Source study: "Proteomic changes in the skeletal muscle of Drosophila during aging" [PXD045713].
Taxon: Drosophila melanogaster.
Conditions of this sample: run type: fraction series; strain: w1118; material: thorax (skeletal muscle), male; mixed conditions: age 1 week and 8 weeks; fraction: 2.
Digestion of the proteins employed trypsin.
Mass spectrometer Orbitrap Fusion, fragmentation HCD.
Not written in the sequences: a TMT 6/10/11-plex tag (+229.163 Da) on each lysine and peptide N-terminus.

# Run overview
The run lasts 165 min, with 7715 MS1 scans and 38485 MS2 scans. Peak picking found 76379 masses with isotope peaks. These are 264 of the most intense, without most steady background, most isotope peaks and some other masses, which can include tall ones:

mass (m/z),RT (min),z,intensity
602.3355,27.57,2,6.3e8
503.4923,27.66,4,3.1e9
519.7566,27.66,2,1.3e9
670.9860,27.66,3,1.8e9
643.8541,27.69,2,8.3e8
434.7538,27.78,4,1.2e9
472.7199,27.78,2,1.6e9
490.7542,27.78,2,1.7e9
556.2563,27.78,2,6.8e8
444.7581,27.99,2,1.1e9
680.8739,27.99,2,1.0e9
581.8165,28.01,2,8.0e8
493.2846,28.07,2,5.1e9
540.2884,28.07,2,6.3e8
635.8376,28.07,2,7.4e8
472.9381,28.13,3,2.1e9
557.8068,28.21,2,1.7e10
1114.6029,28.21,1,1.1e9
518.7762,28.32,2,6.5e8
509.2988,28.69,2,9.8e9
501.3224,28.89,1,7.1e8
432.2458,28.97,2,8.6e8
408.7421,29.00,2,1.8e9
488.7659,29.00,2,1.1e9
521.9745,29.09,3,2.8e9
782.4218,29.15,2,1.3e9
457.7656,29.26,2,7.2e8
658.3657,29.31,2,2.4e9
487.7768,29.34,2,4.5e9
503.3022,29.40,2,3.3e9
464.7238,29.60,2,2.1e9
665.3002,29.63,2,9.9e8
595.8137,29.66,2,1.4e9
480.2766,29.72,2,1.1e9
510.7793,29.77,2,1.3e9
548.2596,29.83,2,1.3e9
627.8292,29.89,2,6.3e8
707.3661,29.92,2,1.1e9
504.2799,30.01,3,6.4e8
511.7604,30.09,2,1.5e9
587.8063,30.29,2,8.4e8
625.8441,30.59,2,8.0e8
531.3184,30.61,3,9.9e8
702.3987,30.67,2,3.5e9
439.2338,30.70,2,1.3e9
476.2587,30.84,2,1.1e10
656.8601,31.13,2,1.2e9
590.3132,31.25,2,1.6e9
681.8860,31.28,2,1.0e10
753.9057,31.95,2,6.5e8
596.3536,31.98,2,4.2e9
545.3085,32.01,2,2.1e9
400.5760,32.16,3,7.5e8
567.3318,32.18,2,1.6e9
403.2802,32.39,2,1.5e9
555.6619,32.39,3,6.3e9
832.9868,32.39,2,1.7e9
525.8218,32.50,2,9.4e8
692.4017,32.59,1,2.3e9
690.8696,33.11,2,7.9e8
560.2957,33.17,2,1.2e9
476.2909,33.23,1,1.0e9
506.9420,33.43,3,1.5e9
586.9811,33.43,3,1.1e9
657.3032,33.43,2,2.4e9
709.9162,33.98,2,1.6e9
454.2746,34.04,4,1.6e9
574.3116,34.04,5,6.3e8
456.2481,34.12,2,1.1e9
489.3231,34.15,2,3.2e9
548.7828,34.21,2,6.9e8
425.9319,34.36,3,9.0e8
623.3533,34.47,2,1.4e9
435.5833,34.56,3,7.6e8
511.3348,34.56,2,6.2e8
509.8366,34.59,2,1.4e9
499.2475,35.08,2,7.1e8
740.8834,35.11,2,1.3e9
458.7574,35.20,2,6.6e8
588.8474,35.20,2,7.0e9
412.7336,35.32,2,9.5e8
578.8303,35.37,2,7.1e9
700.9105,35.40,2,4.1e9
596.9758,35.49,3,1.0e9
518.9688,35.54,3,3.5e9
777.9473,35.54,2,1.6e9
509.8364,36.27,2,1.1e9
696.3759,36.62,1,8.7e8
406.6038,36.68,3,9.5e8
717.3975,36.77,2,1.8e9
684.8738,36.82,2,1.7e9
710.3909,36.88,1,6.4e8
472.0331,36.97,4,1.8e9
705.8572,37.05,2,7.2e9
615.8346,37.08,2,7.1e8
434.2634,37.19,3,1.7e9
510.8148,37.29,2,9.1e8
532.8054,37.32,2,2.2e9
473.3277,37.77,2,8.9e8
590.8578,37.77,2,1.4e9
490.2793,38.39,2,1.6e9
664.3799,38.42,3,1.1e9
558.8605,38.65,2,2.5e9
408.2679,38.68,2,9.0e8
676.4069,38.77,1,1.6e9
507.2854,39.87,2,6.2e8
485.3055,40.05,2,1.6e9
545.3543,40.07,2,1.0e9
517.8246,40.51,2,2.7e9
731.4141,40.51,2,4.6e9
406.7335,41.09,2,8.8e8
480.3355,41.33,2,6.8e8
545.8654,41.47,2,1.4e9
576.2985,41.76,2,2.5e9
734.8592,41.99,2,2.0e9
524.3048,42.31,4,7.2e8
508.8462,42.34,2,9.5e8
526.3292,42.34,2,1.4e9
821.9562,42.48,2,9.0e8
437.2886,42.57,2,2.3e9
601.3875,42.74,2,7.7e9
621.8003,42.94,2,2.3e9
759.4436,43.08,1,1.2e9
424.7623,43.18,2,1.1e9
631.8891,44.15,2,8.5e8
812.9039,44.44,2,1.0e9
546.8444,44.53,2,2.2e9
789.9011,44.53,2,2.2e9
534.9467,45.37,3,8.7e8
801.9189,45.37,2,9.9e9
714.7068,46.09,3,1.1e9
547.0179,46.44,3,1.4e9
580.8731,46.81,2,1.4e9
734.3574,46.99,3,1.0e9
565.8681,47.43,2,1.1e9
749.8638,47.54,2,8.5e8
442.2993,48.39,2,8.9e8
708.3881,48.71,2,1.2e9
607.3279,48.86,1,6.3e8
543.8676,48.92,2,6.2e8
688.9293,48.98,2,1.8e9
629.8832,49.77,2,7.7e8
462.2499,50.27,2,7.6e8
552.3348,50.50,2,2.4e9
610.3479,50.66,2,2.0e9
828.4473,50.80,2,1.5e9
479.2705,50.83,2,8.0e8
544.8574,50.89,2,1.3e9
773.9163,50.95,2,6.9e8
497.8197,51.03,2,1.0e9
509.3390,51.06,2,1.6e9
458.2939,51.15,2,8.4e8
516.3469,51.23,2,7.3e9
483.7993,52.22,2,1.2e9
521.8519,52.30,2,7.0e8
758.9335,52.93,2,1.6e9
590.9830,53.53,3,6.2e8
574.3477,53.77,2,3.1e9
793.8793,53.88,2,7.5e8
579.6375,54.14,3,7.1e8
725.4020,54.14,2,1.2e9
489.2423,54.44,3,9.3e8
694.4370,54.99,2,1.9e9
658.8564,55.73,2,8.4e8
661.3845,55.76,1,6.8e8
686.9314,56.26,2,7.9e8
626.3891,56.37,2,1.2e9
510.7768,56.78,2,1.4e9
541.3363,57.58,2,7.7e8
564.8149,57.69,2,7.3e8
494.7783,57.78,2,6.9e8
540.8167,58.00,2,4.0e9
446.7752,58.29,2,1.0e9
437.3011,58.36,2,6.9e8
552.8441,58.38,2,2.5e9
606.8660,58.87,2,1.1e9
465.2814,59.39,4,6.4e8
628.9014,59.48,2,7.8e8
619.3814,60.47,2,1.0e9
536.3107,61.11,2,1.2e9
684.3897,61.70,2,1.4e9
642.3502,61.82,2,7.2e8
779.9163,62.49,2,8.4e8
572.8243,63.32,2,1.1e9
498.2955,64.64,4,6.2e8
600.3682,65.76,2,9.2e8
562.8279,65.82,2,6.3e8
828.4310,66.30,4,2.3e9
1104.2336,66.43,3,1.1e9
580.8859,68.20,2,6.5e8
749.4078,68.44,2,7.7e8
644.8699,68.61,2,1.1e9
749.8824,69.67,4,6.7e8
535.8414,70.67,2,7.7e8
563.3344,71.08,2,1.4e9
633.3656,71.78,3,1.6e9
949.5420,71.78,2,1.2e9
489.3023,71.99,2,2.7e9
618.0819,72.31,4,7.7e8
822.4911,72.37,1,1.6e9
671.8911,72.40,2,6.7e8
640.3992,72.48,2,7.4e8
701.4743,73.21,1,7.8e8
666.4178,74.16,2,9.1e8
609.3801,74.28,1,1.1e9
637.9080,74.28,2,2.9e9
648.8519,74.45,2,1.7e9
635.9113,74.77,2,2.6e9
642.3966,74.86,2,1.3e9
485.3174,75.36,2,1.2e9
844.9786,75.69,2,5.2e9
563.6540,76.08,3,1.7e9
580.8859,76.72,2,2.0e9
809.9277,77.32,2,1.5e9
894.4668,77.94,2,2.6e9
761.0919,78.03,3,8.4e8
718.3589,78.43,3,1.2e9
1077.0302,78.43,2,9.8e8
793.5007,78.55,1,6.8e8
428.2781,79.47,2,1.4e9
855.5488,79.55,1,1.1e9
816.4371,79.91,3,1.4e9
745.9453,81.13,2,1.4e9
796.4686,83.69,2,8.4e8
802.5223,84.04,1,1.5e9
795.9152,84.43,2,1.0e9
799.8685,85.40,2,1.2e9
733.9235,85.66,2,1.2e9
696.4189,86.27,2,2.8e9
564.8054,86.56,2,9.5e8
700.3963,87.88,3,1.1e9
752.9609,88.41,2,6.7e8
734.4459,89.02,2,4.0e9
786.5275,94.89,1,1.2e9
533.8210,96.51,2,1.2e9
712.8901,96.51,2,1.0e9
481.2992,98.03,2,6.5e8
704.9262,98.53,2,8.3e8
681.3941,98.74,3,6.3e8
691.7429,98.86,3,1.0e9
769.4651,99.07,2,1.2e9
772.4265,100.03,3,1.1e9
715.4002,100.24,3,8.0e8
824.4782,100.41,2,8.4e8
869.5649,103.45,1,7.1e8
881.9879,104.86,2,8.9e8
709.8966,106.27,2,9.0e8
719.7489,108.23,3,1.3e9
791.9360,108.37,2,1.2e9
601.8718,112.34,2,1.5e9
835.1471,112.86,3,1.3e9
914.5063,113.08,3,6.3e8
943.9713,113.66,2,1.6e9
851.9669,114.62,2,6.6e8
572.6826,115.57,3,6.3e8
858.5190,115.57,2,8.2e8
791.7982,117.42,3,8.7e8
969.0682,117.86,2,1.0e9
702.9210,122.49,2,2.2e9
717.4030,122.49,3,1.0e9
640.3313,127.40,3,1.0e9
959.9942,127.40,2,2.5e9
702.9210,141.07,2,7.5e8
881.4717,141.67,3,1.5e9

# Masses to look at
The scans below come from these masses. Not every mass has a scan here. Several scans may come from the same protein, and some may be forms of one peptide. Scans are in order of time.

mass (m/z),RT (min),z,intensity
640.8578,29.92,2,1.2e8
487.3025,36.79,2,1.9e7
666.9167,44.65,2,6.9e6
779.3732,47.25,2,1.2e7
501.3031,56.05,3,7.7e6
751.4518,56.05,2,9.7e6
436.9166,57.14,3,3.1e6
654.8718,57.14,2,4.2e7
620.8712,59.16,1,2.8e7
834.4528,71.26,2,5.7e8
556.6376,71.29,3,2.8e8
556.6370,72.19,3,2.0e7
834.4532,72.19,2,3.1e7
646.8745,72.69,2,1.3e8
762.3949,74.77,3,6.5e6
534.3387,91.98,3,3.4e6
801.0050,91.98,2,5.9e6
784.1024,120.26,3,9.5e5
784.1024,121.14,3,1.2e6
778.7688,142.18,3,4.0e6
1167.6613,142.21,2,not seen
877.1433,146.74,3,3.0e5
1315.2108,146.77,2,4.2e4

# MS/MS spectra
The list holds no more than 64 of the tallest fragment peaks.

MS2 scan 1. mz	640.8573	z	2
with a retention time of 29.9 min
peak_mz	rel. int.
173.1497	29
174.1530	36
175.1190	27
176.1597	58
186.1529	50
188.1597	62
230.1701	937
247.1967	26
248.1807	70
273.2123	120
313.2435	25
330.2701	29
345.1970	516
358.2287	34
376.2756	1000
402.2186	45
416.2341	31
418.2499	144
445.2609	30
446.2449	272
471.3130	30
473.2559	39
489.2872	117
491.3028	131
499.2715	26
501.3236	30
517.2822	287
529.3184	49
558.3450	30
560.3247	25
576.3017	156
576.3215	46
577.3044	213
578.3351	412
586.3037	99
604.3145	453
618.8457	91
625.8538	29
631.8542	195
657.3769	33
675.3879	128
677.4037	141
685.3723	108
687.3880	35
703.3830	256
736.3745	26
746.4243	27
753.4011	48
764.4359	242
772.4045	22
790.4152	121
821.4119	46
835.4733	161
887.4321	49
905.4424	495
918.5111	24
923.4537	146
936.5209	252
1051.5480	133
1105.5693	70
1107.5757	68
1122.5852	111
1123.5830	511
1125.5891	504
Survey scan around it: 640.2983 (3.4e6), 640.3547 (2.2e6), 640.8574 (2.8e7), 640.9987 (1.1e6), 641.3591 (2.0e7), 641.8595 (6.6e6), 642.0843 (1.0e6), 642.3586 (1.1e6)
Sequences that fit:
#1 DTASVSDK (confidence 99%)
Source protein: MICOS complex subunit Mic60 (Mitofilin, P91928)
Fragment matches: y1 376.2756 | y2 491.3028 | y3 578.3351 | y4 677.4037 | y5 764.4359 | y6 835.4733 | y7 936.5209 | b1 345.1970 | b2 446.2449 | b3 517.2822 | b4 604.3145 | b5 703.3830 | b6 790.4152 | b7 905.4424 | y3-H2O 560.3247 | y5-H2O 746.4243 | y7-H2O 918.5111 | b3-H2O 499.2715 | b4-H2O 586.3037 | b5-H2O 685.3723 | b6-H2O 772.4045 | b7-H2O 887.4321 | a2 418.2499 | a3 489.2872 | a4 576.3215 | a5 675.3879 | p-H2O++ 631.8542 | intact tag 230.1701

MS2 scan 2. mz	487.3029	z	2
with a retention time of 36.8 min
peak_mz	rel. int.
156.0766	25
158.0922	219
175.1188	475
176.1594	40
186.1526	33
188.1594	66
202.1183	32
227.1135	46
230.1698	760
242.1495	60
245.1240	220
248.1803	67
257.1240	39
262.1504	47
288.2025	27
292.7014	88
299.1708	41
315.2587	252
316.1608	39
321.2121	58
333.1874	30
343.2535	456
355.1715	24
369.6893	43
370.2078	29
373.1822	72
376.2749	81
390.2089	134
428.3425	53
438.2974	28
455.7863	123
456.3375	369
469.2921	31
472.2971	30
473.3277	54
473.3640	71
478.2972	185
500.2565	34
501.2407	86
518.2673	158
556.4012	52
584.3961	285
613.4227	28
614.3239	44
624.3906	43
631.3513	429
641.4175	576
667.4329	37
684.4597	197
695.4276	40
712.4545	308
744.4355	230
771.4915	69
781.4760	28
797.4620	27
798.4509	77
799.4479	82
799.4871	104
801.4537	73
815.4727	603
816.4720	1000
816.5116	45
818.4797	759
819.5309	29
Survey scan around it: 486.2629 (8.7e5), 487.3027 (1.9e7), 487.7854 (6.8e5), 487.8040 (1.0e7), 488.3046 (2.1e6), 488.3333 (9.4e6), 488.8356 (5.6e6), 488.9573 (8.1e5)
Sequences that fit:
#1 LLQGASR (confidence 95%)
Source protein: MICOS complex subunit Mic60 (Mitofilin, P91928) (or a close relative)
Fragment matches: y1 175.1188 | y2 262.1504 | y3 333.1874 | y4 390.2089 | y5 518.2673 | y6 631.3513 | b1 343.2535 | b2 456.3375 | b3 584.3961 | b4 641.4175 | b5 712.4545 | b6 799.4871 | y1-NH3 158.0922 | y2-NH3 245.1240 | y3-NH3 316.1608 | y4-NH3 373.1822 | y5-H2O 500.2565 | y5-NH3 501.2407 | y6-NH3 614.3239 | b4-NH3 624.3906 | b5-NH3 695.4276 | b6-H2O 781.4760 | a1 315.2587 | a2 428.3425 | a3 556.4012 | a4 613.4227 | a5 684.4597 | a6 771.4915 | p-H2O++ 478.2972 | LQ internal 242.1495 | QGA internal 257.1240 | LQG internal 299.1708 | LQGA internal 370.2078 | intact tag 230.1698

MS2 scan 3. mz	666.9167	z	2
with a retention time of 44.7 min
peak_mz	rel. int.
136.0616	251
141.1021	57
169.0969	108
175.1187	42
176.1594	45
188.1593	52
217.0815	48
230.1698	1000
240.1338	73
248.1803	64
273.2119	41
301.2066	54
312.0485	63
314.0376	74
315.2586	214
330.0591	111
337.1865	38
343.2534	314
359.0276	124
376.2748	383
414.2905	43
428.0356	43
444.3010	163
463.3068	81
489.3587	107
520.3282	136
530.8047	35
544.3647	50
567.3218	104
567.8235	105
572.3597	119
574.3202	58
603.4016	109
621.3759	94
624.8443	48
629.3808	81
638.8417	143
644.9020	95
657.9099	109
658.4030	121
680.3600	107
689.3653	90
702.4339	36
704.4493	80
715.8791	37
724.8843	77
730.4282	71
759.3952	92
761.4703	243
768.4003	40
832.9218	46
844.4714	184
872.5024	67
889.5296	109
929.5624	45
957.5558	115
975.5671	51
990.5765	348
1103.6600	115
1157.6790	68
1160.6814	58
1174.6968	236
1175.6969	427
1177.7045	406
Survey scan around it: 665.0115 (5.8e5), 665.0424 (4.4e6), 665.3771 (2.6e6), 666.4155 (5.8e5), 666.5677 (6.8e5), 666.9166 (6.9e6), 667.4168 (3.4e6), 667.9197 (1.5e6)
Sequences that fit:
#1 LTQGTNLK (confidence 99%)
Source protein: DEAD box protein 21E2 (Dbp21E2, Q9VPT3)
Fragment matches: y1 376.2748 | y2 489.3587 | y3 603.4016 | y4 704.4493 | y5 761.4703 | y6 889.5296 | y7 990.5765 | b1 343.2534 | b2 444.3010 | b3 572.3597 | b4 629.3808 | b5 730.4282 | b6 844.4714 | b7 957.5558 | y6-NH3 872.5024 | a1 315.2586 | a3 544.3647 | a5 702.4339 | a7 929.5624 | p-H2O++ 657.9099 | p-NH3++ 658.4030 | intact tag 230.1698

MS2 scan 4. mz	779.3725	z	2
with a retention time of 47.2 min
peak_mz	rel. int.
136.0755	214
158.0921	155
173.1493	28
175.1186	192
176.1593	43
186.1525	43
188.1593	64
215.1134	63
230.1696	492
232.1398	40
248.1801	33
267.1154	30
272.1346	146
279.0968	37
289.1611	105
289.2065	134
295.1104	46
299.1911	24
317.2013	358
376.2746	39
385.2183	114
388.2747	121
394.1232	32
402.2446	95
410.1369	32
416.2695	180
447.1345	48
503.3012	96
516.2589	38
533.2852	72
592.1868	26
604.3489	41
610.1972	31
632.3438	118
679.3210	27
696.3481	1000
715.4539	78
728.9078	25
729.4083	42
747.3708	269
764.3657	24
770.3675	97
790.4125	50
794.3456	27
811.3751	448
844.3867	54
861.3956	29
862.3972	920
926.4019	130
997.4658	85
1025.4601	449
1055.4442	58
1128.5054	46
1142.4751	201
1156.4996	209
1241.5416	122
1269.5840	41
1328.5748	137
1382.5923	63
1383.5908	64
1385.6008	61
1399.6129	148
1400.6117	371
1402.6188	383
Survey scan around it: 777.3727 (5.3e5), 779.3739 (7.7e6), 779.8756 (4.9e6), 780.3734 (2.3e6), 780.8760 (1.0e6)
Sequences that fit:
#1 SVSEDDYMLGGR (confidence 99%)
Source protein: RE09178p (bumpel, Q8SXL4)
Fragment matches: y1 175.1186 | y2 232.1398 | y3 289.1611 | y4 402.2446 | y5 533.2852 | y6 696.3481 | y7 811.3751 | y8 926.4019 | y9 1055.4442 | y10 1142.4751 | y11 1241.5416 | b1 317.2013 | b2 416.2695 | b3 503.3012 | b4 632.3438 | b5 747.3708 | b6 862.3972 | b7 1025.4601 | b8 1156.4996 | b9 1269.5840 | y1-NH3 158.0921 | y2-NH3 215.1134 | y3-NH3 272.1346 | y4-NH3 385.2183 | y5-NH3 516.2589 | y6-NH3 679.3210 | y7-NH3 794.3456 | b6-H2O 844.3867 | a1 289.2065 | a2 388.2747 | a4 604.3489 | a7 997.4658 | a8 1128.5054 | p-H2O++ 770.3675 | YM-CO internal 267.1154 | DY internal 279.0968 | YM internal 295.1104 | DDY internal 394.1232 | DYM internal 410.1369 | SEDD internal 447.1345 | Y immonium 136.0755 | intact tag 230.1696

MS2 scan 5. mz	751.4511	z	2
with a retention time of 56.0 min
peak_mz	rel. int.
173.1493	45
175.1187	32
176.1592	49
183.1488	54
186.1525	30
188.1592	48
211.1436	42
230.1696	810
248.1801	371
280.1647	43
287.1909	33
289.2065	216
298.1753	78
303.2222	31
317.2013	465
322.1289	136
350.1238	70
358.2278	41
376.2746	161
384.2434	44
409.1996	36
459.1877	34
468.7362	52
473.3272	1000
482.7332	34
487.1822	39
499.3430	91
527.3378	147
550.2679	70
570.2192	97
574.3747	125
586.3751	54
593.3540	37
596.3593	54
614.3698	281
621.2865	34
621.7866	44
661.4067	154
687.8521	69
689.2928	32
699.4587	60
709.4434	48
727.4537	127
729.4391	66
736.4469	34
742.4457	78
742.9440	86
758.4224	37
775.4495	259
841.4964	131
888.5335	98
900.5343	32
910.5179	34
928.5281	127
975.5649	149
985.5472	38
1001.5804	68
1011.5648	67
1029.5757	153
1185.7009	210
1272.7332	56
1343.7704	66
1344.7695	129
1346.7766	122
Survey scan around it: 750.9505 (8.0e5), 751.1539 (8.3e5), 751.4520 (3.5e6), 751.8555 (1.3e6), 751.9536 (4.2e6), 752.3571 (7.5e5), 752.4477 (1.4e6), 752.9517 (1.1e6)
Sequences that fit:
#1 SPLSINSTPK (confidence 99%)
Source protein: Protein Gawky (gw, Q8SY33)
Fragment matches: y1 376.2746 | y2 473.3272 | y3 574.3747 | y4 661.4067 | y5 775.4495 | y6 888.5335 | y7 975.5649 | y9 1185.7009 | y9++ 593.3540 | b1 317.2013 | b3 527.3378 | b4 614.3698 | b5 727.4537 | b6 841.4964 | b7 928.5281 | b8 1029.5757 | y5-NH3 758.4224 | b4-H2O 596.3593 | b5-H2O 709.4434 | b7-H2O 910.5179 | b8-H2O 1011.5648 | a1 289.2065 | a3 499.3430 | a4 586.3751 | a5 699.4587 | a7 900.5343 | a8 1001.5804 | p-H2O++ 742.4457 | p-NH3++ 742.9440 | PL-CO internal 183.1488 | PL internal 211.1436 | PLS-H2O internal 280.1647 | PLS internal 298.1753 | intact tag 230.1696

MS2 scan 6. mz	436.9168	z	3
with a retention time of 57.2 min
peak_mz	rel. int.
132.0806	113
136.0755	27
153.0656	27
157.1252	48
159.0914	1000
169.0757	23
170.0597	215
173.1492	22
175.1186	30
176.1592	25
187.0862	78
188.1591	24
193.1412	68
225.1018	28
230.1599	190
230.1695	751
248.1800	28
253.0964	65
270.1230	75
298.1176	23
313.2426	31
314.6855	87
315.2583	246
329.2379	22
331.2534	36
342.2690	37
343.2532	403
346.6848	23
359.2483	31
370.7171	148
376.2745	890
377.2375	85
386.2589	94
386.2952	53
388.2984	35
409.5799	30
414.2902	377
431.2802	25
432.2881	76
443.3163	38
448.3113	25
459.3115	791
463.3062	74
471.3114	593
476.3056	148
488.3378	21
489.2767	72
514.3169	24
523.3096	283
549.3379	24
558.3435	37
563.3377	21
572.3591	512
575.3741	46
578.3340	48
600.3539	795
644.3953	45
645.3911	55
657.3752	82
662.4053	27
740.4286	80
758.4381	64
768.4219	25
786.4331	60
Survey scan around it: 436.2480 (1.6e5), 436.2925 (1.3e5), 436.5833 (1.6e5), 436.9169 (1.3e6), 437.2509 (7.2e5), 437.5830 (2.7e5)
Sequences that fit:
#1 IAGEWM(+15.99)K (confidence 99%)
Source protein: MICOS complex subunit Mic60 (Mitofilin, P91928)
Fragment matches: y1 376.2745 | y2 523.3096 | b1 343.2532 | b2 414.2902 | b3 471.3114 | b4 600.3539 | b5 786.4331 | y1-NH3 359.2483 | y2-CH4SO 459.3115 | y3-CH4SO 645.3911 | y3-NH3++ 346.6848 | b5-H2O 768.4219 | a1 315.2583 | a2 386.2952 | a3 443.3163 | a4 572.3591 | a5 758.4381 | W immonium 159.0914 | intact tag 230.1695

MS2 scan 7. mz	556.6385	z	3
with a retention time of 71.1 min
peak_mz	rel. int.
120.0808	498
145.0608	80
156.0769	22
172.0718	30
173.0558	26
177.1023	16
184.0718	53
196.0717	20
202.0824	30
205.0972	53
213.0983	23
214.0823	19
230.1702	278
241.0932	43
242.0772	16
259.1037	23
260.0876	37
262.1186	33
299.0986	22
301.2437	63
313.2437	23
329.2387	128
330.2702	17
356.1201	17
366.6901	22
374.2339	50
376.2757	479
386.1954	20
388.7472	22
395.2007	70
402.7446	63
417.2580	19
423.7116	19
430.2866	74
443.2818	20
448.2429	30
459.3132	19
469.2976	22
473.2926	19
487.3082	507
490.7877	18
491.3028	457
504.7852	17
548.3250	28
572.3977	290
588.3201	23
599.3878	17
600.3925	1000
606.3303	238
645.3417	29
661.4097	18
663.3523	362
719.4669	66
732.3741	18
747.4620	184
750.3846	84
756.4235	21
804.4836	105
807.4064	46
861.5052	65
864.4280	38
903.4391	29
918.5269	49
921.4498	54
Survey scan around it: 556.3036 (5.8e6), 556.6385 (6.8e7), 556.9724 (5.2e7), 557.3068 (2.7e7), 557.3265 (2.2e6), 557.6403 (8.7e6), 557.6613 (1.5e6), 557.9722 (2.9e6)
Sequences that fit:
#1 VTGLFGGGSGDDK (confidence 99%)
Source protein: MICOS complex subunit Mic60 (Mitofilin, P91928)
Fragment matches: y1 376.2757 | y2 491.3028 | y3 606.3303 | y4 663.3523 | y5 750.3846 | y6 807.4064 | y7 864.4280 | y8 921.4498 | b1 329.2387 | b2 430.2866 | b3 487.3082 | b4 600.3925 | b5 747.4620 | b6 804.4836 | b7 861.5052 | b8 918.5269 | y2-H2O 473.2926 | y3-H2O 588.3201 | y4-H2O 645.3417 | y5-H2O 732.3741 | y5-H2O++ 366.6901 | y6-H2O++ 395.2007 | y7-H2O++ 423.7116 | y8-H2O 903.4391 | b3-H2O 469.2976 | a1 301.2437 | a3 459.3132 | a4 572.3977 | a5 719.4669 | GS internal 145.0608 | GGG internal 172.0718 | GD internal 173.0558 | FG-CO internal 177.1023 | GGS-H2O internal 184.0718 | GGS internal 202.0824 | FG internal 205.0972 | SGD-H2O internal 242.0772 | GGGS internal 259.1037 | SGD internal 260.0876 | FGG internal 262.1186 | F immonium 120.0808 | intact tag 230.1702

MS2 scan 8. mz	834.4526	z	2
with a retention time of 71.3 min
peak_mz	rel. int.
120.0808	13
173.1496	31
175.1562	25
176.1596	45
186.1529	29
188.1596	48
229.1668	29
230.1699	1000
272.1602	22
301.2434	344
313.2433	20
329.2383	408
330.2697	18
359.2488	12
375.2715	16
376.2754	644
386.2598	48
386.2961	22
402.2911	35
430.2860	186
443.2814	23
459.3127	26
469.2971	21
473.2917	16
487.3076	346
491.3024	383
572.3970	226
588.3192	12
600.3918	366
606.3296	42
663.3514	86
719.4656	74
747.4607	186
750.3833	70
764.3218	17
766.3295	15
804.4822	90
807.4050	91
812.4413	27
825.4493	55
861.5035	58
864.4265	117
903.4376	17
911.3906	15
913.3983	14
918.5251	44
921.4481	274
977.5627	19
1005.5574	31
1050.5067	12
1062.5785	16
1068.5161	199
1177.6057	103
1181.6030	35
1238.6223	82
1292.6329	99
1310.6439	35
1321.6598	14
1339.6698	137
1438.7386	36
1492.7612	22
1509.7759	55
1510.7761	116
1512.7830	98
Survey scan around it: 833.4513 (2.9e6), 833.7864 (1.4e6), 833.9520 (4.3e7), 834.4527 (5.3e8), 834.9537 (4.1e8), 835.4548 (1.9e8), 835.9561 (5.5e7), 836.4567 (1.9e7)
Same neutral mass as scan 7, at another charge and at about the same time. Recurring here: scan 7's y1, y2, y3, y4, y5, y6, y7 and y8.
Sequences that fit:
#1 VTGLFGGGSGDDK (confidence 99%)
Source protein: MICOS complex subunit Mic60 (Mitofilin, P91928)
Fragment matches: y1 376.2754 | y2 491.3024 | y3 606.3296 | y4 663.3514 | y5 750.3833 | y6 807.4050 | y7 864.4265 | y8 921.4481 | y9 1068.5161 | y10 1181.6030 | y11 1238.6223 | y12 1339.6698 | b1 329.2383 | b2 430.2860 | b3 487.3076 | b4 600.3918 | b5 747.4607 | b6 804.4822 | b7 861.5035 | b8 918.5251 | b9 1005.5574 | b10 1062.5785 | b11 1177.6057 | b12 1292.6329 | y1-NH3 359.2488 | y2-H2O 473.2917 | y3-H2O 588.3192 | y8-H2O 903.4376 | y9-H2O 1050.5067 | y12-H2O 1321.6598 | b3-H2O 469.2971 | a1 301.2434 | a2 402.2911 | a3 459.3127 | a4 572.3970 | a5 719.4656 | a9 977.5627 | p-H2O++ 825.4493 | TGL internal 272.1602 | F immonium 120.0808 | intact tag 230.1699

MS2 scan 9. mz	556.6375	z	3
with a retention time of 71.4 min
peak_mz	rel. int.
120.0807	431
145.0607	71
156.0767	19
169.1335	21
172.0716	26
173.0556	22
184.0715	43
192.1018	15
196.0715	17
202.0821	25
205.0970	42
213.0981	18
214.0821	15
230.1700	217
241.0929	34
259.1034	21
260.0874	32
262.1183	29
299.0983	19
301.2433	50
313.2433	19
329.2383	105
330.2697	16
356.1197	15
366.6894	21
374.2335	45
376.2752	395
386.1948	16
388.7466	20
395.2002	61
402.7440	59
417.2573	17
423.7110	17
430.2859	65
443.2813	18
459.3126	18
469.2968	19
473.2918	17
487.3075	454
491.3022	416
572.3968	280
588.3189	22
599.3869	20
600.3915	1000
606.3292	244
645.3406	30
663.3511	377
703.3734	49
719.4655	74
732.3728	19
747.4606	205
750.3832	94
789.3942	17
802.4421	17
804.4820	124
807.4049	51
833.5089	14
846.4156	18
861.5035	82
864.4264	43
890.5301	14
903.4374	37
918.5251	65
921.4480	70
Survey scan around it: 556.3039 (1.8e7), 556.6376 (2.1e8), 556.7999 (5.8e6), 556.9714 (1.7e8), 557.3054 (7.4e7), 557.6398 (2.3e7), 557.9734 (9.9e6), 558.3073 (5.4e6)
Same neutral mass as scan 8, in a different charge state and at about the same time. Shared peaks include that scan's y1, y2, y3, y4, y5, y6, y7 and y8.
Sequences that fit:
#1 VTGLFGGGSGDDK (confidence 99%)
Source protein: MICOS complex subunit Mic60 (Mitofilin, P91928)
Fragment matches: y1 376.2752 | y2 491.3022 | y3 606.3292 | y4 663.3511 | y5 750.3832 | y6 807.4049 | y7 864.4264 | y8 921.4480 | b1 329.2383 | b2 430.2859 | b3 487.3075 | b4 600.3915 | b5 747.4606 | b6 804.4820 | b7 861.5035 | b8 918.5251 | y2-H2O 473.2918 | y3-H2O 588.3189 | y4-H2O 645.3406 | y5-H2O 732.3728 | y5-H2O++ 366.6894 | y6-H2O 789.3942 | y6-H2O++ 395.2002 | y7-H2O 846.4156 | y7-H2O++ 423.7110 | y8-H2O 903.4374 | b3-H2O 469.2968 | a1 301.2433 | a3 459.3126 | a4 572.3968 | a5 719.4655 | a7 833.5089 | a8 890.5301 | GS internal 145.0607 | GGG internal 172.0716 | GD internal 173.0556 | GGS-H2O internal 184.0715 | GGS internal 202.0821 | FG internal 205.0970 | GGGS internal 259.1034 | SGD internal 260.0874 | FGG internal 262.1183 | F immonium 120.0807 | intact tag 230.1700

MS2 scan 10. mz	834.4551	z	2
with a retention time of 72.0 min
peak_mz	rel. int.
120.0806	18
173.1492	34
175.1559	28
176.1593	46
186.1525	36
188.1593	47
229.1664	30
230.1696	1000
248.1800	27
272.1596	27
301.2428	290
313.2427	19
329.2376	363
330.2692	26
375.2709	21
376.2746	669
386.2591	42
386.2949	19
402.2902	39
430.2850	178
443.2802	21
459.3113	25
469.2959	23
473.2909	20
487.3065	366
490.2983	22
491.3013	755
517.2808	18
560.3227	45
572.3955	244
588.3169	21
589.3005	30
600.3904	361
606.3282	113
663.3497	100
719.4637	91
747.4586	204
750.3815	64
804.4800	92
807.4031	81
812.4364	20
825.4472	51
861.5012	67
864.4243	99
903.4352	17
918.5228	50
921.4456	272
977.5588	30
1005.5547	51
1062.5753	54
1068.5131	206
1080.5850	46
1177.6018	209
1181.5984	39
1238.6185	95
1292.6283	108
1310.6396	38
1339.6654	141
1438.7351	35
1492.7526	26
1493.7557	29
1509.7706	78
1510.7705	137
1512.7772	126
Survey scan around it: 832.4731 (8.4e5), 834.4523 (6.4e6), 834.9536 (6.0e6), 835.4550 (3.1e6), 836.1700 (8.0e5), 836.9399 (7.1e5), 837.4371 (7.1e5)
Same neutral mass as scan 7, at another charge. Shared peaks include scan 7's y1, y2, y3, y4, y5, y6, y7 and y8.
Sequences that fit:
#1 VTGLFGGGSGDDK (confidence 99%)
Source protein: MICOS complex subunit Mic60 (Mitofilin, P91928)
Fragment matches: y1 376.2746 | y2 491.3013 | y3 606.3282 | y4 663.3497 | y5 750.3815 | y6 807.4031 | y7 864.4243 | y8 921.4456 | y9 1068.5131 | y10 1181.5984 | y11 1238.6185 | y12 1339.6654 | b1 329.2376 | b2 430.2850 | b3 487.3065 | b4 600.3904 | b5 747.4586 | b6 804.4800 | b7 861.5012 | b8 918.5228 | b9 1005.5547 | b10 1062.5753 | b11 1177.6018 | b12 1292.6283 | y2-H2O 473.2909 | y3-H2O 588.3169 | y3-NH3 589.3005 | y8-H2O 903.4352 | b3-H2O 469.2959 | a1 301.2428 | a2 402.2902 | a3 459.3113 | a4 572.3955 | a5 719.4637 | a9 977.5588 | p-H2O++ 825.4472 | TGL internal 272.1596 | F immonium 120.0806 | intact tag 230.1696

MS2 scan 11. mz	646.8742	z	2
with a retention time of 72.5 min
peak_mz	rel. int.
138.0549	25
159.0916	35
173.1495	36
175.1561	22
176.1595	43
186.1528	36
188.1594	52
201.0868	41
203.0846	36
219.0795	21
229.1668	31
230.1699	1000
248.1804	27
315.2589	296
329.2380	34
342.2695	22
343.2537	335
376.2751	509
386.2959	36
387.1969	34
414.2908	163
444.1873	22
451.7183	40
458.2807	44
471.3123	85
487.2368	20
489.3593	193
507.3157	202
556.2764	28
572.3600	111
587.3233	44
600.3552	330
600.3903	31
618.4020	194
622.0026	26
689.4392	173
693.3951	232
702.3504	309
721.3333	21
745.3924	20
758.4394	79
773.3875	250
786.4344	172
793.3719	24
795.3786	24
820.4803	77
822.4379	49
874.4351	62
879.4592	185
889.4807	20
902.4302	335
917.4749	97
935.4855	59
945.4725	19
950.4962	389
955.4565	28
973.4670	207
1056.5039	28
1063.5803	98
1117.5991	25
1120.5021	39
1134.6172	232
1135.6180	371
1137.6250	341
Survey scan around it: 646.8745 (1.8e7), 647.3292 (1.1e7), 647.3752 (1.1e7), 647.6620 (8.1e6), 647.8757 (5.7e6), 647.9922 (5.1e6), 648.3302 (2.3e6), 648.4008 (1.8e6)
Against scan 6, the neutral mass is about 15.99 Da lighter. The peaks in common include that scan's b1, b2, b3, b4, b5 and y1. Moved by the same mass: scan 6's y2 to 507.3157.
Sequences that fit:
#1 IAGEWMK (confidence 99%)
Source protein: MICOS complex subunit Mic60 (Mitofilin, P91928)
Fragment matches: y1 376.2751 | y2 507.3157 | y3 693.3951 | y4 822.4379 | y5 879.4592 | y6 950.4962 | b1 343.2537 | b2 414.2908 | b3 471.3123 | b4 600.3552 | b5 786.4344 | b6 917.4749 | a1 315.2589 | a2 386.2959 | a4 572.3600 | a5 758.4394 | a6 889.4807 | AGEW internal 444.1873 | W immonium 159.0916 | intact tag 230.1699

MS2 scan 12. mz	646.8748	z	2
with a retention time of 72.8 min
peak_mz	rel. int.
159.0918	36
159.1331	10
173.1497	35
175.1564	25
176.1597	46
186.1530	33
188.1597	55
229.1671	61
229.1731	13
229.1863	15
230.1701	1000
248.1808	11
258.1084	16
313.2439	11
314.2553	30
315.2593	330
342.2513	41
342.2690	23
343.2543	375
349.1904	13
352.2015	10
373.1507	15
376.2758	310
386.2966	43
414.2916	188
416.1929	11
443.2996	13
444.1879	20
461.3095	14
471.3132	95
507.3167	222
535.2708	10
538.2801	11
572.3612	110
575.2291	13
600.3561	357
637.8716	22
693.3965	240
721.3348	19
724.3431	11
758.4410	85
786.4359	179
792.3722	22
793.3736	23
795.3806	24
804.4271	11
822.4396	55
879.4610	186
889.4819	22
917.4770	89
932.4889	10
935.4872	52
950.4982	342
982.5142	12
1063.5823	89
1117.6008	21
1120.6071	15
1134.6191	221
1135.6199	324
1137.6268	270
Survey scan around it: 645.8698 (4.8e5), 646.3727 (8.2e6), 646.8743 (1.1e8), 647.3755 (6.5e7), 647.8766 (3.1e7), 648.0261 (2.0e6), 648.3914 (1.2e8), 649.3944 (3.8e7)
The same precursor as scan 11 and at about the same time. Recurring here: that scan's b5, b6, y1, y2, y3, y4, y5 and y6.
Sequences that fit:
#1 IAGEWMK (confidence 99%)
Source protein: MICOS complex subunit Mic60 (Mitofilin, P91928)
Fragment matches: y1 376.2758 | y2 507.3167 | y3 693.3965 | y4 822.4396 | y5 879.4610 | y6 950.4982 | b1 343.2543 | b2 414.2916 | b3 471.3132 | b4 600.3561 | b5 786.4359 | b6 917.4770 | y4-H2O 804.4271 | y6-H2O 932.4889 | a1 315.2593 | a2 386.2966 | a4 572.3612 | a5 758.4410 | a6 889.4819 | p-H2O++ 637.8716 | AGE internal 258.1084 | GEW internal 373.1507 | AGEW internal 444.1879 | W immonium 159.0918 | intact tag 230.1701

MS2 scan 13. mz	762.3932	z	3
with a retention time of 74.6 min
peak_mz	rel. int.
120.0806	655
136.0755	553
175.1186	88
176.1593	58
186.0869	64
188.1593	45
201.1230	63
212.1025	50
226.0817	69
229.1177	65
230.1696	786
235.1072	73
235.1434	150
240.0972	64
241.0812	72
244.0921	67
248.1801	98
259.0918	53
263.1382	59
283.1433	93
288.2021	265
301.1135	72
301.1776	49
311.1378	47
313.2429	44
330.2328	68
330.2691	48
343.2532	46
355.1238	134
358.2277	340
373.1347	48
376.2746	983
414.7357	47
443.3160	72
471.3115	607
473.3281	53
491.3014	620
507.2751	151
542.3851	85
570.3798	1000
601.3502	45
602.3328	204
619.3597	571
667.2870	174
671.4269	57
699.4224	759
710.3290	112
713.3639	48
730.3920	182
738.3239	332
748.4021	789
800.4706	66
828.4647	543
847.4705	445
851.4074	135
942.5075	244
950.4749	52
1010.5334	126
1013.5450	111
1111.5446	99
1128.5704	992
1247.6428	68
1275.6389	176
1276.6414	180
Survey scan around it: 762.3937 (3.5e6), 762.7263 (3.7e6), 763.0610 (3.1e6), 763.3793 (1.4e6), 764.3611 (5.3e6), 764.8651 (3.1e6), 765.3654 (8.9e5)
Sequences that fit:
#1 QLVEENADFYVEQDK (confidence 99%)
Source protein: Retinol-binding protein pinta (pinta, Q9VD09)
Fragment matches: y1 376.2746 | y2 491.3014 | y3 619.3597 | y4 748.4021 | y5 847.4705 | y6 1010.5334 | b1 358.2277 | b2 471.3115 | b3 570.3798 | b4 699.4224 | b5 828.4647 | b6 942.5075 | b7 1013.5450 | b8 1128.5704 | b9 1275.6389 | y3-H2O 601.3502 | y3-NH3 602.3328 | y3-H2O++ 301.1776 | y4-H2O 730.3920 | b8-NH3 1111.5446 | a1 330.2328 | a2 443.3160 | a3 542.3851 | a4 671.4269 | a5 800.4706 | a9 1247.6428 | NA internal 186.0869 | VE-CO internal 201.1230 | EN-H2O internal 226.0817 | VE internal 229.1177 | YV-CO internal 235.1434 | EE-H2O internal 241.0812 | EN internal 244.0921 | EE internal 259.0918 | YV internal 263.1382 | FY-CO internal 283.1433 | NAD internal 301.1135 | FY internal 311.1378 | EEN-H2O internal 355.1238 | EEN internal 373.1347 | F immonium 120.0806 | Y immonium 136.0755 | intact tag 230.1696 | b9 isotope 1276.6414

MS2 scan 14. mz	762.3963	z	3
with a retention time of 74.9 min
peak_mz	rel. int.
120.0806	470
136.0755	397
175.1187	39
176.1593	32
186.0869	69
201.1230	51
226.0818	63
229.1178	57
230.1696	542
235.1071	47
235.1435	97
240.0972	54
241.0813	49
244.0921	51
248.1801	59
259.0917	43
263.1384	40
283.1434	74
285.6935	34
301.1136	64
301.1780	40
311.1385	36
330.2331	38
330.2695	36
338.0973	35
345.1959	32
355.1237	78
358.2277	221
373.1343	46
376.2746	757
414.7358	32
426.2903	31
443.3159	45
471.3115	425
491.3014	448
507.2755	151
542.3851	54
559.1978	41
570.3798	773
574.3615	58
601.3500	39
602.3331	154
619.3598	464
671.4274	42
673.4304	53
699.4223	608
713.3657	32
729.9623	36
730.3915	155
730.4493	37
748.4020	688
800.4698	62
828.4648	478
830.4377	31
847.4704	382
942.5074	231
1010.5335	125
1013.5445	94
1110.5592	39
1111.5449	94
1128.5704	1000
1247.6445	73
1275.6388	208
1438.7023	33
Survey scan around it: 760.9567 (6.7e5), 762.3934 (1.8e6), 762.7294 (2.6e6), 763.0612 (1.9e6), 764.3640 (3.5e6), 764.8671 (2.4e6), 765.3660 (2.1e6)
The same precursor as scan 13 and at about the same time. Shared peaks include that scan's b8, b9, y1, y2, y3, y4, y5 and y6.
Sequences that fit:
#1 QLVEENADFYVEQDK (confidence 99%)
Source protein: Retinol-binding protein pinta (pinta, Q9VD09)
Fragment matches: y1 376.2746 | y2 491.3014 | y3 619.3598 | y4 748.4020 | y5 847.4704 | y6 1010.5335 | b1 358.2277 | b2 471.3115 | b3 570.3798 | b4 699.4223 | b5 828.4648 | b6 942.5074 | b7 1013.5445 | b8 1128.5704 | b9 1275.6388 | b10 1438.7023 | y3-H2O 601.3500 | y3-NH3 602.3331 | y3-H2O++ 301.1780 | y4-H2O 730.3915 | y5-NH3 830.4377 | b8-H2O 1110.5592 | b8-NH3 1111.5449 | a1 330.2331 | a2 443.3159 | a3 542.3851 | a4 671.4274 | a5 800.4698 | a9 1247.6445 | NA internal 186.0869 | VE-CO internal 201.1230 | EN-H2O internal 226.0818 | VE internal 229.1178 | YV-CO internal 235.1435 | EE-H2O internal 241.0813 | EN internal 244.0921 | EE internal 259.0917 | YV internal 263.1384 | FY-CO internal 283.1434 | NAD internal 301.1136 | FY internal 311.1385 | EEN-H2O internal 355.1237 | EEN internal 373.1343 | F immonium 120.0806 | Y immonium 136.0755 | intact tag 230.1696

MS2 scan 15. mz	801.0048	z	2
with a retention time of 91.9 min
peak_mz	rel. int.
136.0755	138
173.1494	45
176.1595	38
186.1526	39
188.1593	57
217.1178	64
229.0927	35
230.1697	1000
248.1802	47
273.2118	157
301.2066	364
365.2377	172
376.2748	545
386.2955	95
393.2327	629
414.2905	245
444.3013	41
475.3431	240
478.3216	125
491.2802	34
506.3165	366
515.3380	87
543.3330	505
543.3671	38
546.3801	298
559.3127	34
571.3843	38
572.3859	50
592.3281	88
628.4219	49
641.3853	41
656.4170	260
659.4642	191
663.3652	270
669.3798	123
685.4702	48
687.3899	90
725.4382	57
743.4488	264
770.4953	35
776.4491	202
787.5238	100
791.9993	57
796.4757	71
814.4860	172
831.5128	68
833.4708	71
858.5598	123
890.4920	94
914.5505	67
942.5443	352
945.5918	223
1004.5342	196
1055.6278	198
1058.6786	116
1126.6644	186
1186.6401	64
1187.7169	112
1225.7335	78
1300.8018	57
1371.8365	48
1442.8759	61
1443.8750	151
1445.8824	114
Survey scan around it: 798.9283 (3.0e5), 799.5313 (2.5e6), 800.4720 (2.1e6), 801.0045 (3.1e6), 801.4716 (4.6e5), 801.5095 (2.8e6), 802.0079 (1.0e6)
Sequences that fit:
#1 AIELSAQLAVK (confidence 99%)
Source protein: MICOS complex subunit Mic60 (Mitofilin, P91928)
Fragment matches: y1 376.2748 | y2 475.3431 | y3 546.3801 | y4 659.4642 | y5 787.5238 | y6 858.5598 | y7 945.5918 | y8 1058.6786 | y9 1187.7169 | y10 1300.8018 | b1 301.2066 | b2 414.2905 | b3 543.3330 | b4 656.4170 | b5 743.4488 | b6 814.4860 | b7 942.5443 | b8 1055.6278 | b9 1126.6644 | b10 1225.7335 | y5-NH3 770.4953 | b5-H2O 725.4382 | b6-H2O 796.4757 | a1 273.2118 | a2 386.2955 | a3 515.3380 | a4 628.4219 | a7 914.5505 | p-H2O++ 791.9993 | intact tag 230.1697

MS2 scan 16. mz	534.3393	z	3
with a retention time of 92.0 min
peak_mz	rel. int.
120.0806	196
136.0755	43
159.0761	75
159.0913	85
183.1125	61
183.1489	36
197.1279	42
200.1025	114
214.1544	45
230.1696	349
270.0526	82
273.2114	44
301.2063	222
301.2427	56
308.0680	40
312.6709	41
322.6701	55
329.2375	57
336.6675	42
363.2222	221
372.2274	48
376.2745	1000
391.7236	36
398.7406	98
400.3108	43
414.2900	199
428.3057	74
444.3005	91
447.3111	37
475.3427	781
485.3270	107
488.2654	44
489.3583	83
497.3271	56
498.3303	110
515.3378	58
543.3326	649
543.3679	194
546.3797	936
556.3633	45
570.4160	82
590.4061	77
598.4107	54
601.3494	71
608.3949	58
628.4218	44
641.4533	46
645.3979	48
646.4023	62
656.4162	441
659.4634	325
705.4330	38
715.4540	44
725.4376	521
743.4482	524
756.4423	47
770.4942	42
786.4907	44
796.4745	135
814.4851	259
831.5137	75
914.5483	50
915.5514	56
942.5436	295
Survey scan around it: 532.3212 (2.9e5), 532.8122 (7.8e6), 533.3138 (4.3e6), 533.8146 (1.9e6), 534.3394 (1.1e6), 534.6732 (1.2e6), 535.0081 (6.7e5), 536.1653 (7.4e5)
Same neutral mass as scan 15, in a different charge state and at about the same time. Recurring here: scan 15's b4, b5, b6, b7, y1, y2, y3 and y4.
Sequences that fit:
#1 AIELSAQLAVK (confidence 99%)
Source protein: MICOS complex subunit Mic60 (Mitofilin, P91928)
Fragment matches: y1 376.2745 | y2 475.3427 | y3 546.3797 | y4 659.4634 | b1 301.2063 | b2 414.2900 | b3 543.3326 | b4 656.4162 | b5 743.4482 | b6 814.4851 | b7 942.5436 | y4-H2O 641.4533 | y5-NH3 770.4942 | b5-H2O 725.4376 | b6-H2O 796.4745 | a1 273.2114 | a3 515.3378 | a4 628.4218 | a5 715.4540 | a6 786.4907 | a7 914.5483 | SA internal 159.0761 | AQ internal 200.1025 | intact tag 230.1696 | a7 isotope 915.5514

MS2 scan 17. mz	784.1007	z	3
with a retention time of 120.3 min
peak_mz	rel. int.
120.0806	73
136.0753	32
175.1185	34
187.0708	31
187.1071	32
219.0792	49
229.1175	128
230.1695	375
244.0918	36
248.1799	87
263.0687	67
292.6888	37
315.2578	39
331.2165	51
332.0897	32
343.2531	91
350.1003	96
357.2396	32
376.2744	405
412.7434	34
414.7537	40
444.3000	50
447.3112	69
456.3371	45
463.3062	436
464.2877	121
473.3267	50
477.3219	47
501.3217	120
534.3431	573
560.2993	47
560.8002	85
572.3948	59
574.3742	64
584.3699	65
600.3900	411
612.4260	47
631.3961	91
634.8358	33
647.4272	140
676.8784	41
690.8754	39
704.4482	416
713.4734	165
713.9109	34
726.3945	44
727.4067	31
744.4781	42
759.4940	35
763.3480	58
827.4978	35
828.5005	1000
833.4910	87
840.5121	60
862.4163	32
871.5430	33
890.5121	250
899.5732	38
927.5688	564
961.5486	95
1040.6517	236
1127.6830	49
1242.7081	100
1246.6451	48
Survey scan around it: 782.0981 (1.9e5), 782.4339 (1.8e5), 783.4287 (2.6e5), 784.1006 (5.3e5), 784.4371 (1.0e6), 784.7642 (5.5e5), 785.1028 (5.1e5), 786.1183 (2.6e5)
Sequences that fit:
#1 TLGVIDVLSDM(+15.99)AGEGLASK (confidence 99%)
Source protein: Elongator complex protein 6 (Elp6, Q9VFW4)
Fragment matches: y1 376.2744 | y2 463.3062 | y3 534.3431 | y4 647.4272 | y5 704.4482 | y6 833.4910 | y7 890.5121 | y8 961.5486 | b1 331.2165 | b2 444.3000 | b3 501.3217 | b4 600.3900 | b5 713.4734 | b6 828.5005 | b7 927.5688 | b8 1040.6517 | b9 1127.6830 | b10 1242.7081 | y11-CH4SO 1246.6451 | a3 473.3267 | a4 572.3948 | a7 899.5732 | GE internal 187.0708 | M(+15.99)A internal 219.0792 | ID internal 229.1175 | GEG internal 244.0918 | DM(+15.99) internal 263.0687 | SDM(+15.99)-H2O internal 332.0897 | SDM(+15.99) internal 350.1003 | intact tag 230.1695

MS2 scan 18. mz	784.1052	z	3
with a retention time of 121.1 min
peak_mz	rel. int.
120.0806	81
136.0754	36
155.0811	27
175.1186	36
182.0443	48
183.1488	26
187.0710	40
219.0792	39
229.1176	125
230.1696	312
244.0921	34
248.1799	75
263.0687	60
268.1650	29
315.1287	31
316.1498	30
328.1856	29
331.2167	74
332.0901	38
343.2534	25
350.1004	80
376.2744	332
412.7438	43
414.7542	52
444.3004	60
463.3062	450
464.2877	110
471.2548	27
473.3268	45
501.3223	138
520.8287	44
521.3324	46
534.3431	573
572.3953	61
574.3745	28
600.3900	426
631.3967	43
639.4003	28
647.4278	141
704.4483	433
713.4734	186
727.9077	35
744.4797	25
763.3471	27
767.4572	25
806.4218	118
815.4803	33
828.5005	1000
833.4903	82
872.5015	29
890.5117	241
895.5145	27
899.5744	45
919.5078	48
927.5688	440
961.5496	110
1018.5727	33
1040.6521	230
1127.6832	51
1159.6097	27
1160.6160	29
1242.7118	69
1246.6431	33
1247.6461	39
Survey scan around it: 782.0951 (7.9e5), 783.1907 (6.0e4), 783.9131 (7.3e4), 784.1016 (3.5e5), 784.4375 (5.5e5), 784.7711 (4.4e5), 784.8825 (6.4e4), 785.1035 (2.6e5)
Same precursor as scan 17. Shared peaks include scan 17's y1, y2, y3, y4, y5, y6, y7 and y8.
Sequences that fit:
#1 TLGVIDVLSDM(+15.99)AGEGLASK (confidence 99%)
Source protein: Elongator complex protein 6 (Elp6, Q9VFW4)
Fragment matches: y1 376.2744 | y2 463.3062 | y3 534.3431 | y4 647.4278 | y5 704.4483 | y6 833.4903 | y7 890.5117 | y8 961.5496 | b1 331.2167 | b2 444.3004 | b3 501.3223 | b4 600.3900 | b5 713.4734 | b6 828.5005 | b7 927.5688 | b8 1040.6521 | b9 1127.6832 | b10 1242.7118 | y6-H2O 815.4803 | y7-H2O 872.5015 | y10-CH4SO 1159.6097 | y11-CH4SO 1246.6431 | a3 473.3268 | a4 572.3953 | a7 899.5744 | GE internal 187.0710 | M(+15.99)A internal 219.0792 | ID internal 229.1176 | GEG internal 244.0921 | DM(+15.99) internal 263.0687 | AGEG internal 315.1287 | LSD internal 316.1498 | VID internal 328.1856 | SDM(+15.99)-H2O internal 332.0901 | SDM(+15.99) internal 350.1004 | intact tag 230.1696 | y10-CH4SO isotope 1160.6160 | y11-CH4SO isotope 1247.6461

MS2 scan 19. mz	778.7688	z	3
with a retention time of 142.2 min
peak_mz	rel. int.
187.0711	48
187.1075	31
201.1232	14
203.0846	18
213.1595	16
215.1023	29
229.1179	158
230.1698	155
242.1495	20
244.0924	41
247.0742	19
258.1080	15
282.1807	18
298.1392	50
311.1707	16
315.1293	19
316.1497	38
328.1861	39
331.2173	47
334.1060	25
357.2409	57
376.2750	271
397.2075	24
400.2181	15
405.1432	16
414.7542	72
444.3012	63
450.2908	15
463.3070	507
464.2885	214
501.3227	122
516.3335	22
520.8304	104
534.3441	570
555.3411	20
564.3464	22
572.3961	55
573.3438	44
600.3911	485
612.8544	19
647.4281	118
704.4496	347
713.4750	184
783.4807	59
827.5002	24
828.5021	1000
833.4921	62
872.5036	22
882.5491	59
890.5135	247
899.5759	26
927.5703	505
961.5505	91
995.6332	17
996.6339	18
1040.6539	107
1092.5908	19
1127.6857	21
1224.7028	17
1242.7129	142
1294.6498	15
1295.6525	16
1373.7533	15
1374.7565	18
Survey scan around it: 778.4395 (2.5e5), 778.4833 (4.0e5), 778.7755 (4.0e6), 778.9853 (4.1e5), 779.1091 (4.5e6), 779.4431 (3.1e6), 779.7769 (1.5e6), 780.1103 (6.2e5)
Compared with scan 17, this peptide measures about 16.00 Da lighter. The peaks in common include scan 17's y1, y2, y3, y4, y5, y6, y7 and y8.
Sequences that fit:
#1 TLGVIDVLSDMAGEGLASK (confidence 99%)
Source protein: Elongator complex protein 6 (Elp6, Q9VFW4)
Fragment matches: y1 376.2750 | y2 463.3070 | y3 534.3441 | y4 647.4281 | y5 704.4496 | y6 833.4921 | y7 890.5135 | y8 961.5505 | y9 1092.5908 | y11 1294.6498 | b1 331.2173 | b2 444.3012 | b3 501.3227 | b4 600.3911 | b5 713.4750 | b6 828.5021 | b7 927.5703 | b8 1040.6539 | b9 1127.6857 | b10 1242.7129 | b11 1373.7533 | y3-H2O 516.3335 | y7-H2O 872.5036 | b10-H2O 1224.7028 | a4 572.3961 | a7 899.5759 | GE internal 187.0711 | DV-CO internal 187.1075 | LS internal 201.1232 | MA internal 203.0846 | VI internal 213.1595 | DV internal 215.1023 | ID internal 229.1179 | GLA internal 242.1495 | GEG internal 244.0924 | DM internal 247.0742 | AGE internal 258.1080 | LSD-H2O internal 298.1392 | AGEG internal 315.1293 | LSD internal 316.1497 | VID internal 328.1861 | SDM internal 334.1060 | SDMA internal 405.1432 | intact tag 230.1698 | y11 isotope 1295.6525 | b11 isotope 1374.7565

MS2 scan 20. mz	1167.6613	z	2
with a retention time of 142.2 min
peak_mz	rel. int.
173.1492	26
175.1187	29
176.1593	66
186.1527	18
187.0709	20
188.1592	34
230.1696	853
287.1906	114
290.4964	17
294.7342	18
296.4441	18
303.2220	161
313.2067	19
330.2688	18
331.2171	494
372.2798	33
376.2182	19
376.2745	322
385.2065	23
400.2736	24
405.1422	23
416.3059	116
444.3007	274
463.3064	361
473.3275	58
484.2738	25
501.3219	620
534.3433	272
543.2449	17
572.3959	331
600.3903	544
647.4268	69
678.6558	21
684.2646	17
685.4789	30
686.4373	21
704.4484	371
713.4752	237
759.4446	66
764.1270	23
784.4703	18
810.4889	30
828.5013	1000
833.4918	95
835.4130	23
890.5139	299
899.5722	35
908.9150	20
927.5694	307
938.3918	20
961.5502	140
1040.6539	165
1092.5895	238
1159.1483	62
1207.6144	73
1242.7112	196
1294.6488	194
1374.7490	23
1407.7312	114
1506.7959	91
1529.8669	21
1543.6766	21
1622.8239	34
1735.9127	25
The same neutral mass as scan 19, at another charge and at about the same time. The peaks in common include that scan's y3, y4, y5, y6, y7, y8, y9 and y11.
Sequences that fit:
#1 TLGVIDVLSDMAGEGLASK (confidence 90%)
Source protein: Elongator complex protein 6 (Elp6, Q9VFW4)
Fragment matches: y1 376.2745 | y2 463.3064 | y3 534.3433 | y4 647.4268 | y5 704.4484 | y6 833.4918 | y7 890.5139 | y8 961.5502 | y9 1092.5895 | y10 1207.6144 | y11 1294.6488 | y12 1407.7312 | y13 1506.7959 | b1 331.2171 | b2 444.3007 | b3 501.3219 | b4 600.3903 | b5 713.4752 | b6 828.5013 | b7 927.5694 | b8 1040.6539 | b10 1242.7112 | y5-H2O 686.4373 | b6-H2O 810.4889 | a1 303.2220 | a2 416.3059 | a3 473.3275 | a4 572.3959 | a5 685.4789 | a7 899.5722 | GE internal 187.0709 | GVID internal 385.2065 | SDMA internal 405.1422 | intact tag 230.1696

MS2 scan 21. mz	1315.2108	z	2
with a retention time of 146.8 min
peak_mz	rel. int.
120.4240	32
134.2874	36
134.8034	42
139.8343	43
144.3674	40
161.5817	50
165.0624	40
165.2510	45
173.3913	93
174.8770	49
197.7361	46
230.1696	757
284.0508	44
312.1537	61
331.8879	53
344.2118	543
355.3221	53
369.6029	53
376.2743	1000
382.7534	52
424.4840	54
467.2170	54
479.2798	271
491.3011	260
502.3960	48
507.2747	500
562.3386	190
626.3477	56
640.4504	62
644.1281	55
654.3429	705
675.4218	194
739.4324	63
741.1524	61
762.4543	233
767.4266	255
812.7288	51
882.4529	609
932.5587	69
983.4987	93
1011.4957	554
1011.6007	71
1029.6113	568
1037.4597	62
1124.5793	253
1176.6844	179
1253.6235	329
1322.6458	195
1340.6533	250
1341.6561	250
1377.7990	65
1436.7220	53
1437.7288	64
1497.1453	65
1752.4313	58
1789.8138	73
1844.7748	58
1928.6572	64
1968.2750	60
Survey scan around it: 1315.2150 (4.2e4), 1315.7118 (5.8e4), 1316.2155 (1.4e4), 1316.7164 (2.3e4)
Sequences that fit:
#1 NYFIDEIESIFPGLSLADK (confidence 99%)
Source protein: MICOS complex subunit Mic60 (Mitofilin, P91928)
Fragment matches: y1 376.2743 | y2 491.3011 | y3 562.3386 | y4 675.4218 | y5 762.4543 | y7 932.5587 | y8 1029.6113 | y9 1176.6844 | b1 344.2118 | b2 507.2747 | b3 654.3429 | b4 767.4266 | b5 882.4529 | b6 1011.4957 | b7 1124.5793 | b8 1253.6235 | b9 1340.6533 | y8-H2O 1011.6007 | b9-H2O 1322.6458 | b10-NH3 1436.7220 | a2 479.2798 | a3 626.3477 | a4 739.4324 | a6 983.4987 | intact tag 230.1696 | b9 isotope 1341.6561 | b10-NH3 isotope 1437.7288

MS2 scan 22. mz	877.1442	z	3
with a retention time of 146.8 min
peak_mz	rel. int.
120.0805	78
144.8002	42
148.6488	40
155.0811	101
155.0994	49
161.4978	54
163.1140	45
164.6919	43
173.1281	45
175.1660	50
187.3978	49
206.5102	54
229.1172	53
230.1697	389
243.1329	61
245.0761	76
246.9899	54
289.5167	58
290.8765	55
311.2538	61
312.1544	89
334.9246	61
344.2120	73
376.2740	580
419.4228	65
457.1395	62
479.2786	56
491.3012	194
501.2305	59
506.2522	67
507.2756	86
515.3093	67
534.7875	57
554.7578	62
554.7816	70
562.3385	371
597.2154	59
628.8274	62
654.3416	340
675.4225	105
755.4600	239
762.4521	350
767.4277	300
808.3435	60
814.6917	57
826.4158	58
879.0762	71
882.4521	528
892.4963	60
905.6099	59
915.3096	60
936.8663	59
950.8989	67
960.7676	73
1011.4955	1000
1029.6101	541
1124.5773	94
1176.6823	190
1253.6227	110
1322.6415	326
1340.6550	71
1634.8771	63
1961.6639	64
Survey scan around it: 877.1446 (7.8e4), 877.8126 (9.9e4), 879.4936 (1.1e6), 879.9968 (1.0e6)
Same neutral mass as scan 21, at another charge and at about the same time. The peaks in common include scan 21's b9, y1, y2, y3, y4, y5, y8 and y9.
Sequences that fit:
#1 NYFIDEIESIFPGLSLADK (confidence 99%)
Source protein: MICOS complex subunit Mic60 (Mitofilin, P91928)
Fragment matches: y1 376.2740 | y2 491.3012 | y3 562.3385 | y4 675.4225 | y5 762.4521 | y8 1029.6101 | y8++ 515.3093 | y9 1176.6823 | b1 344.2120 | b2 507.2756 | b3 654.3416 | b4 767.4277 | b5 882.4521 | b6 1011.4955 | b7 1124.5773 | b8 1253.6227 | b9 1340.6550 | b9-H2O 1322.6415 | a2 479.2786 | PG internal 155.0811 | ID internal 229.1172 | EI internal 243.1329 | DE internal 245.0761 | F immonium 120.0805 | intact tag 230.1697

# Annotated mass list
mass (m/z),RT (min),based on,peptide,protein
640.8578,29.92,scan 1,DTASVSDK,Mitofilin
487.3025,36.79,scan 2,LLQGASR,Mitofilin (or a close relative)
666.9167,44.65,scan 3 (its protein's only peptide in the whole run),LTQGTNLK,Dbp21E2 (rests on one peptide)
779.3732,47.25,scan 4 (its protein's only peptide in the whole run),SVSEDDYMLGGR,bumpel (rests on one peptide)
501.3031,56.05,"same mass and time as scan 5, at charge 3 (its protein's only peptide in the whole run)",SPLSINSTPK,gw (rests on one peptide)
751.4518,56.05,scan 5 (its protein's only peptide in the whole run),SPLSINSTPK,gw (rests on one peptide)
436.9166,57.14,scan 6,IAGEWM(+15.99)K,Mitofilin
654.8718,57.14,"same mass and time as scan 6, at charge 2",IAGEWM(+15.99)K,Mitofilin
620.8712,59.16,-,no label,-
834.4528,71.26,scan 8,VTGLFGGGSGDDK,Mitofilin
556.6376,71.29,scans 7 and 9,VTGLFGGGSGDDK,Mitofilin
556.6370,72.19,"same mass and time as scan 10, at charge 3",VTGLFGGGSGDDK,Mitofilin
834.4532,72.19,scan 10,VTGLFGGGSGDDK,Mitofilin
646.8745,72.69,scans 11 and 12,IAGEWMK,Mitofilin
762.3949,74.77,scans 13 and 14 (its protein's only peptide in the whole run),QLVEENADFYVEQDK,pinta (rests on one peptide)
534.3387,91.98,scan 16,AIELSAQLAVK,Mitofilin
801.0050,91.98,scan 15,AIELSAQLAVK,Mitofilin
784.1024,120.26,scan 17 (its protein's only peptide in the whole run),TLGVIDVLSDM(+15.99)AGEGLASK,Elp6 (rests on one peptide)
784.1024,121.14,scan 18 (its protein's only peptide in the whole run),TLGVIDVLSDM(+15.99)AGEGLASK,Elp6 (rests on one peptide)
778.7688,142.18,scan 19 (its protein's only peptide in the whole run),TLGVIDVLSDMAGEGLASK,Elp6 (rests on one peptide)
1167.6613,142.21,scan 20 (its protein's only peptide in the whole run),TLGVIDVLSDMAGEGLASK,Elp6 (rests on one peptide)
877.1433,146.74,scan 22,NYFIDEIESIFPGLSLADK,Mitofilin
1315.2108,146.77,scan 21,NYFIDEIESIFPGLSLADK,Mitofilin

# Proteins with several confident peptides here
- Scans 1, 2, 6, 7, 8, 9, 10, 11, 12, 15, 16, 21 and 22: 6 peptides of MICOS complex subunit Mic60 (Mitofilin, P91928). These scans cover residues 154-166, 229-239, 344-351, 361-379, 698-704 and 706-712 of its 739 residues. 1 of the peptides could also come from a close relative.